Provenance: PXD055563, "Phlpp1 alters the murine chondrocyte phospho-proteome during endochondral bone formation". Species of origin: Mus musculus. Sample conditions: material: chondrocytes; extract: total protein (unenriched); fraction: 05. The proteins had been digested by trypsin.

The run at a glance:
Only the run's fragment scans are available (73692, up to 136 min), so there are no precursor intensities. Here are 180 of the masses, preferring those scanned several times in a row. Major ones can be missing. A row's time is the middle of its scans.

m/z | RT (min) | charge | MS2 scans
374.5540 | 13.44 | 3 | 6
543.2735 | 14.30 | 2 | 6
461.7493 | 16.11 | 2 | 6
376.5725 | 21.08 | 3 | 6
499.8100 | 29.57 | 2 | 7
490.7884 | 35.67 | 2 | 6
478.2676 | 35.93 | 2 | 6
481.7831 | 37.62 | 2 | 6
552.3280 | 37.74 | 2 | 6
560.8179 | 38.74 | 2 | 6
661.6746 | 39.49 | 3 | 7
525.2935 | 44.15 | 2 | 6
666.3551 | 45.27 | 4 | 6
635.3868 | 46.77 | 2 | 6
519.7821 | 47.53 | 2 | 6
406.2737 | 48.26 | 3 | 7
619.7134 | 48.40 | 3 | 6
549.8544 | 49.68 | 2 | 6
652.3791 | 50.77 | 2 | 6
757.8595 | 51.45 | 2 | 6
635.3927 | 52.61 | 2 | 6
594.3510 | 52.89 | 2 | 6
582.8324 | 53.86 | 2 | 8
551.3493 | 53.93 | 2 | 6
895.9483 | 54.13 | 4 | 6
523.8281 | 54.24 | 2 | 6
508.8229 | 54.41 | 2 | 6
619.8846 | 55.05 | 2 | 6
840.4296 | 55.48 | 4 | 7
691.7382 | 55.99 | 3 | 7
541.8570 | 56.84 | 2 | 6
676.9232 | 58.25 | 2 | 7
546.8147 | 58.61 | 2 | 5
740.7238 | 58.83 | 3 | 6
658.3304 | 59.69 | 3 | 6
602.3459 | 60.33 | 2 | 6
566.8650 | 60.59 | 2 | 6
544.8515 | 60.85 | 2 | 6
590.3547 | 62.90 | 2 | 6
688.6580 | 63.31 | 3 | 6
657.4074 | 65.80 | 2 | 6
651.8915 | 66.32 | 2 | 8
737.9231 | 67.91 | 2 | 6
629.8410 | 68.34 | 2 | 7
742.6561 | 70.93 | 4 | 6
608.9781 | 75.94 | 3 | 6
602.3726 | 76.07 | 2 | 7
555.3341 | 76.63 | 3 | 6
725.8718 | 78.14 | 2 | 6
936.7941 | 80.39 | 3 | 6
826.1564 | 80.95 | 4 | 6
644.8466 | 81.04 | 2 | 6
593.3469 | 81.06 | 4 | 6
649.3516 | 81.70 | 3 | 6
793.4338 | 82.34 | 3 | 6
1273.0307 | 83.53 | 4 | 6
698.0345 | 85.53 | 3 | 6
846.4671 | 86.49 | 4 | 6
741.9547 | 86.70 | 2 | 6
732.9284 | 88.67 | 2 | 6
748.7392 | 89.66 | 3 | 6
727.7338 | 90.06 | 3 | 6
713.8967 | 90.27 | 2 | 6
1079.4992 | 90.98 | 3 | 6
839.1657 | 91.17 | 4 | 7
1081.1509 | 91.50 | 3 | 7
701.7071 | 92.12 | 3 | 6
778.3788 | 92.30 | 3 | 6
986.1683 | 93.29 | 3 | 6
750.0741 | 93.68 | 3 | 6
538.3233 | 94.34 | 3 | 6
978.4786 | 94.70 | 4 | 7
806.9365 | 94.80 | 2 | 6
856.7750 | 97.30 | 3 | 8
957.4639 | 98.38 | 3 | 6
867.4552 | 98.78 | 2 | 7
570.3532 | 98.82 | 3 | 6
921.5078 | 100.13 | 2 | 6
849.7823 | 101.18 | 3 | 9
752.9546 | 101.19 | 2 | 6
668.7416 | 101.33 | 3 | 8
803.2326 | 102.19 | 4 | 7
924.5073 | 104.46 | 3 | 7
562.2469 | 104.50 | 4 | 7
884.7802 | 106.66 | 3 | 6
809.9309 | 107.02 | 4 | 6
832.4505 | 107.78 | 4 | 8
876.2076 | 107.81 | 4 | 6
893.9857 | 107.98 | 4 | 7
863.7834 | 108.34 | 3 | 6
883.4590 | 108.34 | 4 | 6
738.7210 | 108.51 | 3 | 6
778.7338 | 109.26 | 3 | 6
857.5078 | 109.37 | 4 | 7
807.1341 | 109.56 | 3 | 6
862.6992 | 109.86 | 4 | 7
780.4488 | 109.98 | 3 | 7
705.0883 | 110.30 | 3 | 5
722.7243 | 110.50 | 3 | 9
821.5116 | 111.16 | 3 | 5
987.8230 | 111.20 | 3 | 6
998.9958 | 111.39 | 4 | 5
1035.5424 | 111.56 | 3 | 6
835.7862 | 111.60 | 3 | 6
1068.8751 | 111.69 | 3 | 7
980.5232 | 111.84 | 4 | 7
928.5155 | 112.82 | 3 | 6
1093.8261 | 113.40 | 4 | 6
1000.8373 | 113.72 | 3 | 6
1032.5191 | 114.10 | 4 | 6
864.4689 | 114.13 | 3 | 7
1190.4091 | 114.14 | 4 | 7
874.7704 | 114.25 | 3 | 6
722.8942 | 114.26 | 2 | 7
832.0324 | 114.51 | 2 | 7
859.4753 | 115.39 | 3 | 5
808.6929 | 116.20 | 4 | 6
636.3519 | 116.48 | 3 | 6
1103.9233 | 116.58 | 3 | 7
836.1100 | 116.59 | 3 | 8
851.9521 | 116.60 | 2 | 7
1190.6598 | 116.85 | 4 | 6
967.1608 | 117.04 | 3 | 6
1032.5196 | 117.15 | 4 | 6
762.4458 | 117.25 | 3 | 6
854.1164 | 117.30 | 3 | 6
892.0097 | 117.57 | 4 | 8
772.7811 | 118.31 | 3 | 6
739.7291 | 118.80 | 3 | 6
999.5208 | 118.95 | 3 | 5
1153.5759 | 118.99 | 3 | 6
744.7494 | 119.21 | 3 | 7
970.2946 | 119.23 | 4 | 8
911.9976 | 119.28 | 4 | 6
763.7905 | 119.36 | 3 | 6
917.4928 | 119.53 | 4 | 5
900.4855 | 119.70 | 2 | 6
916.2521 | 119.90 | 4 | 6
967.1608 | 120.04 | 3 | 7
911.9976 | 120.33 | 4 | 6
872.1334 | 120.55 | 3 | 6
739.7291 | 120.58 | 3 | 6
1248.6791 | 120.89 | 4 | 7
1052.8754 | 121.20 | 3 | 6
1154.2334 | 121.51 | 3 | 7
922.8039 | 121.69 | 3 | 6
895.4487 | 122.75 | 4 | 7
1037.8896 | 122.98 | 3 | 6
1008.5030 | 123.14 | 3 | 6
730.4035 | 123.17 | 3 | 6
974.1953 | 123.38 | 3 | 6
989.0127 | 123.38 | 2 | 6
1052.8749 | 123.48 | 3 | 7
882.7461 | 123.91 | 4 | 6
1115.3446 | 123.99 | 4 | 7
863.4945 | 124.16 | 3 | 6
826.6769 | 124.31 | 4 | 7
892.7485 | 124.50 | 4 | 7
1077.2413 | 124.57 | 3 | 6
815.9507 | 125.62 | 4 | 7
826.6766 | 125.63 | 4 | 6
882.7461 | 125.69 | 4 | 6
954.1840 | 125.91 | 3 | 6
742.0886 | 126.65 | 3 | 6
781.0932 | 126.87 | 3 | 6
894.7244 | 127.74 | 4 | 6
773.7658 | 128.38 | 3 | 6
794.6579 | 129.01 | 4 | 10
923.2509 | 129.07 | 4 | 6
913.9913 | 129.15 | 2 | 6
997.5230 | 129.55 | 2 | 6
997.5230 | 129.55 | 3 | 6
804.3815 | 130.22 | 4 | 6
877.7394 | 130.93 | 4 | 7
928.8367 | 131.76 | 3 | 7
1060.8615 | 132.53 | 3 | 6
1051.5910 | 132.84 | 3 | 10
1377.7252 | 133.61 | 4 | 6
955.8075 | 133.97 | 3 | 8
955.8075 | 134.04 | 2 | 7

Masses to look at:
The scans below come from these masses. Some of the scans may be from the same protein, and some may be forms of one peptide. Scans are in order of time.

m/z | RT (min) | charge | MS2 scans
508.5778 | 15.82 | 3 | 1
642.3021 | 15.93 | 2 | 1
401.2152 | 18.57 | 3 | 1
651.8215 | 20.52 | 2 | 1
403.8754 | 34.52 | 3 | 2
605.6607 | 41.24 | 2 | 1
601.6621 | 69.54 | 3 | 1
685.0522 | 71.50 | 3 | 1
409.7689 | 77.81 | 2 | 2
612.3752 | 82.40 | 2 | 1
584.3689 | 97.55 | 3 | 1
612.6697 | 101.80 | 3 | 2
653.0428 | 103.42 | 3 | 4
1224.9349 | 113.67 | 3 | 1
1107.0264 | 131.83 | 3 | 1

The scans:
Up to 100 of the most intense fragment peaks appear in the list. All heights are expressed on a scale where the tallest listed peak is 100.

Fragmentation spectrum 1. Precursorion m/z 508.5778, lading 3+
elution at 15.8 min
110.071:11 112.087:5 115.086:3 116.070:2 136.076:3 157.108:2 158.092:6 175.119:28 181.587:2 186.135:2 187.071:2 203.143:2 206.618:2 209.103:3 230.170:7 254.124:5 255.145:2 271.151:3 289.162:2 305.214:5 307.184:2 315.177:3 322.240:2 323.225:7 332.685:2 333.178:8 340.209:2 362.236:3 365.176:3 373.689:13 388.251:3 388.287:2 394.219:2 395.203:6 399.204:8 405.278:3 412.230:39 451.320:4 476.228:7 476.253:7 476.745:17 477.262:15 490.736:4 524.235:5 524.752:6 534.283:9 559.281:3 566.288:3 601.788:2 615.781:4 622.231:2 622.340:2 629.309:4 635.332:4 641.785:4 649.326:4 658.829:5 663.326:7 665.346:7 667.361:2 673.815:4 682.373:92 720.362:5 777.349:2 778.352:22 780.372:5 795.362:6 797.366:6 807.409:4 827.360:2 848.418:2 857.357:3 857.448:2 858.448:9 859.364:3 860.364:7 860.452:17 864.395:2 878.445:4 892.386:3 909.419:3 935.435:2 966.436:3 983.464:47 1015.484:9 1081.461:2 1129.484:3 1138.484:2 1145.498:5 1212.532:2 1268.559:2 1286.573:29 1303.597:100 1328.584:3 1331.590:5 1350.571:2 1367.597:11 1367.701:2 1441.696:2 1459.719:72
Ion assignments:
175.119 y1
476.228 y4
373.689 y6++
524.235 y9++
362.236 b1
477.262 b2
534.283 b3
663.326 b4
778.352 b5
524.752 b7++
601.788 b9++
157.108 y1-H2O
158.092 y1-NH3
315.177 y3-CH4SO
412.230 y4-CH4SO
682.373 y6-CH4SO
365.176 y6-NH3++
983.464 y9-CH4SO
1331.590 b10-H2O
635.332 a4
112.087 Imm-R-NH3
305.214 intact tag
Rank 1: (tmtpro)-GDGEDNRPGM(ox)R, firm, 99%
From: Muskelin (Mkln1, O89050)

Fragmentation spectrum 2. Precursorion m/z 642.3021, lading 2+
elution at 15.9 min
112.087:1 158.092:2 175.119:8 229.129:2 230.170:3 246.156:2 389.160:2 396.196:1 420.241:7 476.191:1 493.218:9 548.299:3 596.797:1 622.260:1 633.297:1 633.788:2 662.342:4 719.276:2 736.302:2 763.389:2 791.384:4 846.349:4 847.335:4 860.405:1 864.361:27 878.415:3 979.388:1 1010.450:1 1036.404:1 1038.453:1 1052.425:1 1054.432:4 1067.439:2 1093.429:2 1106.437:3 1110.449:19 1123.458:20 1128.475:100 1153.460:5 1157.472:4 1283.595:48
Ion assignments:
175.119 y1
246.156 y2
493.218 y4
622.260 y5
736.302 y6
864.361 y7
420.241 b1
548.299 b2
662.342 b3
791.384 b4
878.415 b5
1038.453 b6
158.092 y1-NH3
229.129 y2-NH3
389.160 y3-NH3
476.191 y4-NH3
719.276 y6-NH3
846.349 y7-H2O
847.335 y7-NH3
860.405 b5-H2O
763.389 a4
1010.450 a6
633.297 p-H2O++
633.788 p-NH3++
1283.595 p
112.087 Imm-R-NH3
Rank 1: (tmtpro)-DQNESC(cam)AR, firm, 99%
From: E3 ubiquitin-protein ligase RNF213 (Rnf213, E9Q555)

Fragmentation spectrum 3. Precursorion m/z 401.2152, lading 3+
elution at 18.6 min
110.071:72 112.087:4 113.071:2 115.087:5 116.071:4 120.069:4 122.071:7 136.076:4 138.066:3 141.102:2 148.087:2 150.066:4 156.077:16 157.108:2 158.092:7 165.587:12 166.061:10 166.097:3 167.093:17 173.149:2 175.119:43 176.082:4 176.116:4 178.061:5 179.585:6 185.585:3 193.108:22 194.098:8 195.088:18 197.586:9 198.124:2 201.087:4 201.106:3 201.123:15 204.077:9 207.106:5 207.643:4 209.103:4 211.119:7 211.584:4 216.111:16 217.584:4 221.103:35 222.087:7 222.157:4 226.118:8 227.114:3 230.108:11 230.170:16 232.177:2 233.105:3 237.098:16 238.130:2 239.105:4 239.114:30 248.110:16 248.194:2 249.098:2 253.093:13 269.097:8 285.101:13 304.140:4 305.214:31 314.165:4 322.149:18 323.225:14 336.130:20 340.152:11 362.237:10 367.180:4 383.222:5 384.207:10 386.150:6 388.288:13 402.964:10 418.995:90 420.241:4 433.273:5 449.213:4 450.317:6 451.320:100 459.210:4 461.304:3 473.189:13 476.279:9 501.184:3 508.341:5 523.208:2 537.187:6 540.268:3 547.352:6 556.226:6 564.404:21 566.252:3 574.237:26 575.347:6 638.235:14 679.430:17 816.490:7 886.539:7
Ion assignments:
451.320 y1
564.404 y2
679.430 y3
816.490 y4
239.114 b2
386.150 b3
523.208 b4
638.235 b5
221.103 b2-H2O
322.149 b3-CH4SO
459.210 b4-CH4SO
574.237 b5-CH4SO
211.119 a2
537.187 int HM(ox)HD
110.071 Imm-H
305.214 intact tag
Rank 1: THM(ox)HDLK(tmtpro), firm, 98%
From: Septin-5 (Septin5, Q9Z2Q6)

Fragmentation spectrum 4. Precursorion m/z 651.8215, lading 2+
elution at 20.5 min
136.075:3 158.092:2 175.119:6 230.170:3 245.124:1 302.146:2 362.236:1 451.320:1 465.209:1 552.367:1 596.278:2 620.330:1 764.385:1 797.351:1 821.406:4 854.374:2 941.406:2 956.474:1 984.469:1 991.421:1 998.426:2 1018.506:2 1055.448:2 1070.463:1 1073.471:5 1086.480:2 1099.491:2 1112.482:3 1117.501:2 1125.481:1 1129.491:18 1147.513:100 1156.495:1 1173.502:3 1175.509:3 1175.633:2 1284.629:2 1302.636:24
Ion assignments:
175.119 y1
596.278 y6
797.351 y9
854.374 y10
941.406 y11
362.236 b1
620.330 b5
764.385 b7
821.406 b8
984.469 b9
158.092 y1-NH3
245.124 y2-NH3
302.146 y3-NH3
465.209 y4-NH3
956.474 a9
1302.636 p
136.075 Imm-Y
Rank 1: (tmtpro)-GSGGGSGGYGSR, good, 90%
From: Heterogeneous nuclear ribonucleoprotein A3 (Hnrnpa3, Q8BG05)

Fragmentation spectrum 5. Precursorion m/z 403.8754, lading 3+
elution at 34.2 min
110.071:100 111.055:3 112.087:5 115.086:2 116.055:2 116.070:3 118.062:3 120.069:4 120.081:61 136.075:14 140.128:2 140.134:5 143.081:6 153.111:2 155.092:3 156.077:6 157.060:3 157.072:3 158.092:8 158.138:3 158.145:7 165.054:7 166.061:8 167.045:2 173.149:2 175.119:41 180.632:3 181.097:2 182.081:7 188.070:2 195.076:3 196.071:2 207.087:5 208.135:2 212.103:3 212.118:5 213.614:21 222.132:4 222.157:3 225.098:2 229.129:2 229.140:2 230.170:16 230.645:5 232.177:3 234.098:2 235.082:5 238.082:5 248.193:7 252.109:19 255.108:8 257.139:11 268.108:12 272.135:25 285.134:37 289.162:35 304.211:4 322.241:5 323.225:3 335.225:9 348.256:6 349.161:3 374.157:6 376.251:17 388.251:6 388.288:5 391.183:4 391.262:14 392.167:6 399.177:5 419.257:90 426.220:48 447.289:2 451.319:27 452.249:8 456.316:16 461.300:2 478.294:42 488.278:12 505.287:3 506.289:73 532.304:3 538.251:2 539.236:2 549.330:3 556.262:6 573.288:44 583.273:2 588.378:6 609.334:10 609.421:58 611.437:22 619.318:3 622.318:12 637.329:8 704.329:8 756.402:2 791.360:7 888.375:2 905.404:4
Ion assignments:
175.119 y1
289.162 y2
426.220 y3
213.614 y3++
573.288 y4
704.329 y5
791.360 y6
419.257 b1
506.289 b2
637.329 b3
158.092 y1-NH3
272.135 y2-NH3
556.262 y4-NH3
488.278 b2-H2O
619.318 b3-H2O
391.262 a1
478.294 a2
609.334 a3
252.109 int HN
257.139 int FH-CO
285.134 int FH
399.177 int FHN
110.071 Imm-H
112.087 Imm-R-NH3
120.081 Imm-F
Rank 1: (tmtpro)-NSMFHNR, firm, 99%
From: Protein arginine N-methyltransferase 1 (Prmt1, Q9JIF0)

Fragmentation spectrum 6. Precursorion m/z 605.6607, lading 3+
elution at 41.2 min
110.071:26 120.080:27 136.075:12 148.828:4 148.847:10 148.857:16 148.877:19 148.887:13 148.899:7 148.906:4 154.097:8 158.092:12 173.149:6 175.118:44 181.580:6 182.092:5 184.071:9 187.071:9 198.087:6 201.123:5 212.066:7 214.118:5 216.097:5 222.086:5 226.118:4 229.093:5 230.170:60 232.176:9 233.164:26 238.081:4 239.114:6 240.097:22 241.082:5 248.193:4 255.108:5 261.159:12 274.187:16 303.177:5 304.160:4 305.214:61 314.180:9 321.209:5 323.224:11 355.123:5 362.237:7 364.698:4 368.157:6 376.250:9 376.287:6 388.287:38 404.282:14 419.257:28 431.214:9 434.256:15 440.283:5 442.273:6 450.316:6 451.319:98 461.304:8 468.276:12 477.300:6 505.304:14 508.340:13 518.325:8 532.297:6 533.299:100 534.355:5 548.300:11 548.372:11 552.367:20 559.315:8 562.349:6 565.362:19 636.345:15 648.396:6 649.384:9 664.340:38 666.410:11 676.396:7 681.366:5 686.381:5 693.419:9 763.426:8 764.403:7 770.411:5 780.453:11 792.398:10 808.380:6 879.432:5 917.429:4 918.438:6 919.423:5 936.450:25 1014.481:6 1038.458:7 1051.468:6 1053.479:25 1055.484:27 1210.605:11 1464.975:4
Ion assignments:
451.319 y1
552.367 y2
666.410 y3
780.453 y4
419.257 b1
533.299 b2
664.340 b3
792.398 b4
879.432 b5
936.450 b6
534.355 y2-H2O
648.396 y3-H2O
649.384 y3-NH3
763.426 y4-NH3
918.438 b6-H2O
919.423 b6-NH3
505.304 a2
636.345 a3
764.403 a4
305.214 intact tag
Rank 1: (tmtpro)-NNMQSGVNNTK(tmtpro), firm, 99%
From: NADH dehydrogenase [ubiquinone] iron-sulfur protein 4, mitochondrial (Ndufs4, Q9CXZ1)

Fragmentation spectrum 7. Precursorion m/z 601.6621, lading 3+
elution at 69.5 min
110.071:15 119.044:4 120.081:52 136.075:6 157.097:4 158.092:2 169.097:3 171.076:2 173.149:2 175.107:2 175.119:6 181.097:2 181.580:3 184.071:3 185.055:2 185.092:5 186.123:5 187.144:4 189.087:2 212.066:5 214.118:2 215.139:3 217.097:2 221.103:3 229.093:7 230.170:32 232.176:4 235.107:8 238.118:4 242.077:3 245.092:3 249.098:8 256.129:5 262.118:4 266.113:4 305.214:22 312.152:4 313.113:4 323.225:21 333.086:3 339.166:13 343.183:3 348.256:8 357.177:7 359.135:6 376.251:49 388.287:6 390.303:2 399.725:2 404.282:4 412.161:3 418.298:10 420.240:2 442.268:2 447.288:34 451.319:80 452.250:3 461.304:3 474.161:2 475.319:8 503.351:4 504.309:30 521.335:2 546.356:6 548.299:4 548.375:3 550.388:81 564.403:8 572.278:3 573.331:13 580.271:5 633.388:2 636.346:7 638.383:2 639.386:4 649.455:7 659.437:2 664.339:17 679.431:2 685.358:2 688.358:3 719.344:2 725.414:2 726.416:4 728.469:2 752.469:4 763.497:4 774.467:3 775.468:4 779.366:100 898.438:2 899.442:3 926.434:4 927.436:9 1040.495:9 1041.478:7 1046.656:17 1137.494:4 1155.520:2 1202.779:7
Ion assignments:
451.319 y1
550.388 y2
649.455 y3
763.497 y4
376.251 b1
447.288 b2
504.309 b3
664.339 b4
779.366 b5
926.434 b6
1137.494 b8-NH3
348.256 a1
636.346 a4
898.438 a6
186.123 int NV-CO
214.118 int NV
229.093 int NN
262.118 int FN
333.086 int GC(cam)D
120.081 Imm-F
305.214 intact tag
899.442 a6 13C
Rank 1: (tmtpro)-AAGC(cam)DFNNVVK(tmtpro), firm, 99%
From: 2-iminobutanoate/2-iminopropanoate deaminase (Rida, P52760)

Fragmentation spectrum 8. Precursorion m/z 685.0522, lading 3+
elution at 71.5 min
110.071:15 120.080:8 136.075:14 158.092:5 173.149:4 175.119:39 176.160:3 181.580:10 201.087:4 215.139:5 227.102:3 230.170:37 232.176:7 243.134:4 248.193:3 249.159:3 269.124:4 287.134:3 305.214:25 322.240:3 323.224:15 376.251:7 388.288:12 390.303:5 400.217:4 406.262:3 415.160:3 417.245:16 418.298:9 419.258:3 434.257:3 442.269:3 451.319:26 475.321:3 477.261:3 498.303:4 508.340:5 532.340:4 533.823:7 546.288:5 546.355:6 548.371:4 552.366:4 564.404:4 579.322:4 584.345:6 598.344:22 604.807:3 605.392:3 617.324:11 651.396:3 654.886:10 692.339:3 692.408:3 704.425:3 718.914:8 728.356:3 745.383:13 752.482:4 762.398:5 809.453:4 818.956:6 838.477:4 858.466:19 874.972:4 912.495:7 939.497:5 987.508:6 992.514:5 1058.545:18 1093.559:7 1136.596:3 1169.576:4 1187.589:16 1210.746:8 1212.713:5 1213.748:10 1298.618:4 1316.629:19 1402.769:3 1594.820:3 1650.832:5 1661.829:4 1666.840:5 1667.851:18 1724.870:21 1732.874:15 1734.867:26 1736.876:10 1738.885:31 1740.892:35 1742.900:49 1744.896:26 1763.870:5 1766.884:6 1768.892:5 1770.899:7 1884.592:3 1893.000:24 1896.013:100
Ion assignments:
175.119 y1
417.245 y3
546.288 y4
617.324 y5
745.383 y6
858.466 y7
987.508 y8
1058.545 y9
1187.589 y10
1316.629 y11
498.303 b3++
533.823 b4++
598.344 b5++
654.886 b6++
718.914 b7++
818.956 b9++
158.092 y1-NH3
287.134 y2-NH3
400.217 y3-NH3
728.356 y6-NH3
1169.576 y10-H2O
1298.618 y11-H2O
305.214 intact tag
Rank 1: (tmtpro)-K(tmtpro)EEAEIQAELER, firm, 99%
From: Serine/threonine-protein kinase tousled-like 1 (Tlk1, Q8C0V0) (or a close relative)

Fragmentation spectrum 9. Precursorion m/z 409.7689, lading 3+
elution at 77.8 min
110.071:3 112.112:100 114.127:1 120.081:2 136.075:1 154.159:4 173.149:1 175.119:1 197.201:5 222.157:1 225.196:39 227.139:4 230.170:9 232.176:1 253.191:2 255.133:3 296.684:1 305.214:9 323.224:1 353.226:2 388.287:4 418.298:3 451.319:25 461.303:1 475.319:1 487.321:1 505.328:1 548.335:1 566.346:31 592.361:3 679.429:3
Ion assignments: none made
Rank 1: not identified

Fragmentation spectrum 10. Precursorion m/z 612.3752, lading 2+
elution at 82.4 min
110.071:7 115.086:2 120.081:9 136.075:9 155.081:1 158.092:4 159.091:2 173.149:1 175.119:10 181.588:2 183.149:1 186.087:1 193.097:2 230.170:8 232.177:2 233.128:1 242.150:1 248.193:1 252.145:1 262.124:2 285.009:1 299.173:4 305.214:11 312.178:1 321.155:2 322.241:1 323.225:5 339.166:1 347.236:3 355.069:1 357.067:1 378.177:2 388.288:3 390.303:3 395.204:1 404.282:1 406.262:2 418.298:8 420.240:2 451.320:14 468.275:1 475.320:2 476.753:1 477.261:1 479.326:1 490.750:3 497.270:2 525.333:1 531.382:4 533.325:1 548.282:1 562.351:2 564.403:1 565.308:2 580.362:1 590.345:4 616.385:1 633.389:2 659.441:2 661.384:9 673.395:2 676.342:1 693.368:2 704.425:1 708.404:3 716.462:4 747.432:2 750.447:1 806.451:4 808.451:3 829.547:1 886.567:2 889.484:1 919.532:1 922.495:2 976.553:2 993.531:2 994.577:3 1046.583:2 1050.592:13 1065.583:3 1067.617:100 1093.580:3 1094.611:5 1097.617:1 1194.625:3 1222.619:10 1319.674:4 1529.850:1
Ion assignments:
175.119 y1
395.204 y3
565.308 y5
693.368 y6
806.451 y7
418.298 b1
531.382 b2
659.441 b3
716.462 b4
829.547 b5
886.567 b6
158.092 y1-NH3
321.155 y2-NH3
378.177 y3-NH3
548.282 y5-NH3
676.342 y6-NH3
390.303 a1
136.075 Imm-Y
305.214 intact tag
Rank 1: (tmtpro)-LIQGLGYR, firm, 99%
From: Cell surface hyaluronidase (Cemip2, Q5FWI3)

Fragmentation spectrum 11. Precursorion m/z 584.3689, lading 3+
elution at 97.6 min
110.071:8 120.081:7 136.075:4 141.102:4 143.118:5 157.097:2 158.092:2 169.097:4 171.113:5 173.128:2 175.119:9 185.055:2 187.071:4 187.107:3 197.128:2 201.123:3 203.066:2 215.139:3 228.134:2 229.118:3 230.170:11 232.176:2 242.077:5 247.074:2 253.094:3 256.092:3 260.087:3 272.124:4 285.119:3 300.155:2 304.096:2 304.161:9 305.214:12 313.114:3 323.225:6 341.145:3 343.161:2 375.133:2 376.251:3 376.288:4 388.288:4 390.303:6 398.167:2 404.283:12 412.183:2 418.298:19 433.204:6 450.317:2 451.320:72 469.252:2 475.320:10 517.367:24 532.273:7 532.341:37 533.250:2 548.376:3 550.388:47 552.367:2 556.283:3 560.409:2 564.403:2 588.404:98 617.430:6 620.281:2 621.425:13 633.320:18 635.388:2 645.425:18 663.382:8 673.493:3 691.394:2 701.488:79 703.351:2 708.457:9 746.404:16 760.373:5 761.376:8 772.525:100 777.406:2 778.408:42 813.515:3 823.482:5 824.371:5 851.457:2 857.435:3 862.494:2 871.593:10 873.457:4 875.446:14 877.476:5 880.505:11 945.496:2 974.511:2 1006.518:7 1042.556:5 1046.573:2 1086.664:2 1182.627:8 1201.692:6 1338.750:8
Ion assignments:
451.320 y1
550.388 y2
621.425 y3
708.457 y4
823.482 y5
880.505 y6
418.298 b1
517.367 b2
588.404 b3
701.488 b4
772.525 b5
871.593 b6
862.494 y6-H2O
390.303 a1
560.409 a3
673.493 a4
143.118 int VA-CO
157.097 int VG
171.113 int VA
185.055 int DS-H2O
203.066 int DS
228.134 int AVG
242.077 int GDS-H2O
260.087 int GDS
272.124 int VGD
343.161 int AVGD
305.214 intact tag
Rank 1: (tmtpro)-IVAIAVGDSAVK(tmtpro), firm, 99%
From: Cell surface hyaluronidase (Cemip2, Q5FWI3)

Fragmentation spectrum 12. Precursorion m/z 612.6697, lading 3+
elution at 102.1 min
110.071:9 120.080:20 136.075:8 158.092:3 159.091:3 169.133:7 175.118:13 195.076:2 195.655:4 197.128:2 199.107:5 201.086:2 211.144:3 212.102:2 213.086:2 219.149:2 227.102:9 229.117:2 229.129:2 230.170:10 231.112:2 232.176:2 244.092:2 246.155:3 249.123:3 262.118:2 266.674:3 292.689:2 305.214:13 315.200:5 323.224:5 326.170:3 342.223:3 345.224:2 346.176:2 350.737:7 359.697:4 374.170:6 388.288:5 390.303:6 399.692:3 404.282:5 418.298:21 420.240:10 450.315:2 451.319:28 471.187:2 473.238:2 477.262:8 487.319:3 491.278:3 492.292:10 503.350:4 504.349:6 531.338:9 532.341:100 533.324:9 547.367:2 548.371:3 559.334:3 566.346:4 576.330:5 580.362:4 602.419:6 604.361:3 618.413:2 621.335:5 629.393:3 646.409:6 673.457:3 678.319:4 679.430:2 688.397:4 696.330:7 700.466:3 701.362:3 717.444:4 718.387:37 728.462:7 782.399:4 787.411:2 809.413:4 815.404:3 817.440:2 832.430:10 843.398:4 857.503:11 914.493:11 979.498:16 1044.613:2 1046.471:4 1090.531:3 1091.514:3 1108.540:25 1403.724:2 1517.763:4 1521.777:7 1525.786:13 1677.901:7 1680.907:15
Ion assignments:
175.118 y1
246.155 y2
345.224 y3
492.292 y4
621.335 y5
718.387 y6
359.697 y6++
832.430 y7
979.498 y8
1108.540 y9
418.298 b1
532.341 b2
629.393 b3
728.462 b4
857.503 b5
158.092 y1-NH3
229.129 y2-NH3
701.362 y6-NH3
815.404 y7-NH3
1090.531 y9-H2O
1091.514 y9-NH3
390.303 a1
504.349 a2
700.466 a4
169.133 int PV-CO
197.128 int PV
199.107 int PE-CO
212.102 int NP
227.102 int PE
229.117 int VE
262.118 int FN
326.170 int PVE
374.170 int PEF
473.238 int PVEF
120.080 Imm-F
305.214 intact tag
Rank 1: (tmtpro)-INPVEFNPEFVAR, firm, 99%
From: Multifunctional methyltransferase subunit TRM112-like protein (Trmt112, Q9DCG9)

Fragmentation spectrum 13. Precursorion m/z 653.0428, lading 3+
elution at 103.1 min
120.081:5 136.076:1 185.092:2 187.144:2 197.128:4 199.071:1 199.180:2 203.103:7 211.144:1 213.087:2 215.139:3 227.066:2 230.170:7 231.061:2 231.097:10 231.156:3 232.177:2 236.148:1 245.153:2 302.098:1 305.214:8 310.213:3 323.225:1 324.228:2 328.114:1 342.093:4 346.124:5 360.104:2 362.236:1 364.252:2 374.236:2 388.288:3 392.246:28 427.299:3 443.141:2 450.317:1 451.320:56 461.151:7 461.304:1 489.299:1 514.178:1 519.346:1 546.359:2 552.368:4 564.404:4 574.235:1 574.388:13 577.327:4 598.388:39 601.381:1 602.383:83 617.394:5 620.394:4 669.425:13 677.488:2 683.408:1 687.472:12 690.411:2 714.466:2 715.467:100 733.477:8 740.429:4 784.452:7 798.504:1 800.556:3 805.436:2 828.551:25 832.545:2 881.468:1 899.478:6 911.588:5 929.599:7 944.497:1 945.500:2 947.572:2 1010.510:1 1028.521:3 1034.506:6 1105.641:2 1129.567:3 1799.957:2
Ion assignments:
451.320 y1
598.388 y2
669.425 y3
784.452 y4
899.478 y5
1028.521 y6
1129.567 y7
392.246 b1
489.299 b2
602.383 b3
715.467 b4
828.551 b5
929.599 b6
881.468 y5-H2O
1010.510 y6-H2O
911.588 b6-H2O
364.252 a1
461.304 a2
574.388 a3
687.472 a4
800.556 a5
187.144 int IT-CO
197.128 int IT-H2O
203.103 int TE-CO
211.144 int PL
213.087 int TE-H2O
215.139 int IT
231.061 int DD
231.097 int TE
302.098 int DDA
324.228 int PLL
328.114 int TED-H2O
342.093 int EDD-H2O
346.124 int TED
360.104 int EDD
461.151 int TEDD
120.081 Imm-F
305.214 intact tag
Rank 1: (tmtpro)-SPLLITEDDAFK(tmtpro), firm, 99%
From: Switch-associated protein 70 (Swap70, Q6A028)

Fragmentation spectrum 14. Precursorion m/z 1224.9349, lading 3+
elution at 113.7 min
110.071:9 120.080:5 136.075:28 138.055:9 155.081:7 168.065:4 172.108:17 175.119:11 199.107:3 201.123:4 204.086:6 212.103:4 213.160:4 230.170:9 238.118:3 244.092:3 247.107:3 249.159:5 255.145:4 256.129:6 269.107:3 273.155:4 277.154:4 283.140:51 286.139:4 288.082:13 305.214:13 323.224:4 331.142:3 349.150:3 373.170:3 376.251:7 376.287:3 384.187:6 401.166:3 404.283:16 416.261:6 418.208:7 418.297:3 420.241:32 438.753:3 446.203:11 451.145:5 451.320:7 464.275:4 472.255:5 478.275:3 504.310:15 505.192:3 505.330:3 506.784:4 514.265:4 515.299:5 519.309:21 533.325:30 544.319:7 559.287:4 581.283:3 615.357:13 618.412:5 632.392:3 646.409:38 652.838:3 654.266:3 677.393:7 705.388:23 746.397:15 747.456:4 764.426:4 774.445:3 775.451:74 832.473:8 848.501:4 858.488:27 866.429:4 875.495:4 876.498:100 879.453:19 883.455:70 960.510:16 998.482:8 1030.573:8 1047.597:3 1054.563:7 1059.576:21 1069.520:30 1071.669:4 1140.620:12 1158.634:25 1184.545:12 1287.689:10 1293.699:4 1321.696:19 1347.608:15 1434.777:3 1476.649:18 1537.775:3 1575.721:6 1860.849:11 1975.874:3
Ion assignments:
175.119 y1
416.261 y3
544.319 y4
615.357 y5
746.397 y6
883.455 y7
998.482 y8
1069.520 y9
1184.545 y10
1347.608 y11
1476.649 y12
1575.721 y13
1860.849 y16
1975.874 y17
420.241 b1
533.325 b2
646.409 b3
775.451 b4
876.498 b5
1030.573 b7
1158.634 b8
1321.696 b9
1434.777 b10
866.429 y7-NH3
858.488 b5-H2O
1140.620 b8-H2O
505.330 a2
618.412 a3
747.456 a4
848.501 a5
1293.699 a9
155.081 int PG
199.107 int TP
213.160 int LV
238.118 int TPG-H2O
249.159 int YL-CO
256.129 int TPG
269.107 int HM
277.154 int YL
283.140 int PGQ
286.139 int GDL
288.082 int N(deam)GD
331.142 int MAQ
349.150 int GQY
384.187 int TPGQ
401.166 int N(deam)GDL
446.203 int PGQY
451.145 int YN(deam)GD
559.287 int PGQYL
110.071 Imm-H
136.075 Imm-Y
305.214 intact tag
Rank 1: (tmtpro)-DLLETPGQYLVYN(deam)GDLVEYDADHMAQLQR picked at isotope +1, good, 90%
From: Exocyst complex component 8 (Exoc8, Q6PGF7)

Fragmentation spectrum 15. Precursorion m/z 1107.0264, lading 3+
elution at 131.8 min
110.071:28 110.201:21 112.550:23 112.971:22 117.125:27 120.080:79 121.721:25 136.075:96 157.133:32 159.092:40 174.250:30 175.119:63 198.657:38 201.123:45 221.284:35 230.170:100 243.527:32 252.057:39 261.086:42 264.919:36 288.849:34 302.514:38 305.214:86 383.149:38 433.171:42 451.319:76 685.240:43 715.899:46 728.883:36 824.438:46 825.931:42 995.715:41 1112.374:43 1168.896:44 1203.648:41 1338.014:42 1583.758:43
Ion assignments: none made
Rank 1: unidentified

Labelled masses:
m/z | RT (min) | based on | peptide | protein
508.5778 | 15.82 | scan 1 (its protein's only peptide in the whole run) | (tmtpro)-GDGEDNRPGM(ox)R | Mkln1 (rests on one peptide)
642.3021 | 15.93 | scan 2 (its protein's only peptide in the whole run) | (tmtpro)-DQNESC(cam)AR | Rnf213 (rests on one peptide)
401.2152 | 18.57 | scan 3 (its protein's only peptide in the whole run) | THM(ox)HDLK(tmtpro) | Septin5 (rests on one peptide)
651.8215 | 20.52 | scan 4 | (tmtpro)-GSGGGSGGYGSR | Hnrnpa3
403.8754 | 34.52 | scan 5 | (tmtpro)-NSMFHNR | Prmt1
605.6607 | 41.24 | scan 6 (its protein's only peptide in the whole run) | (tmtpro)-NNMQSGVNNTK(tmtpro) | Ndufs4 (rests on one peptide)
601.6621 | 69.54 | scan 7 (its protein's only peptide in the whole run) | (tmtpro)-AAGC(cam)DFNNVVK(tmtpro) | Rida (rests on one peptide)
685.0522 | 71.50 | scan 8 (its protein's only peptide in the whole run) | (tmtpro)-K(tmtpro)EEAEIQAELER | Tlk1 (or a close relative) (rests on one peptide)
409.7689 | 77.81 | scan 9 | unassigned | -
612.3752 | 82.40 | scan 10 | (tmtpro)-LIQGLGYR | Cemip2
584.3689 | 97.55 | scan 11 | (tmtpro)-IVAIAVGDSAVK(tmtpro) | Cemip2
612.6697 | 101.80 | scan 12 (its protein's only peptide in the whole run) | (tmtpro)-INPVEFNPEFVAR | Trmt112 (rests on one peptide)
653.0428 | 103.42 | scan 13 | (tmtpro)-SPLLITEDDAFK(tmtpro) | Swap70
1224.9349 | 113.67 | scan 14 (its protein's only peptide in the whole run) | (tmtpro)-DLLETPGQYLVYN(deam)GDLVEYDADHMAQLQR picked at isotope +1 | Exoc8 (rests on one peptide)
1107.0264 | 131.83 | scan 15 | unassigned | -

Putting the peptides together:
- Scans 10 and 11: 2 peptides of Cell surface hyaluronidase (Cemip2, Q5FWI3). These scans cover residues 309-320 and 338-345 of its 1383 residues.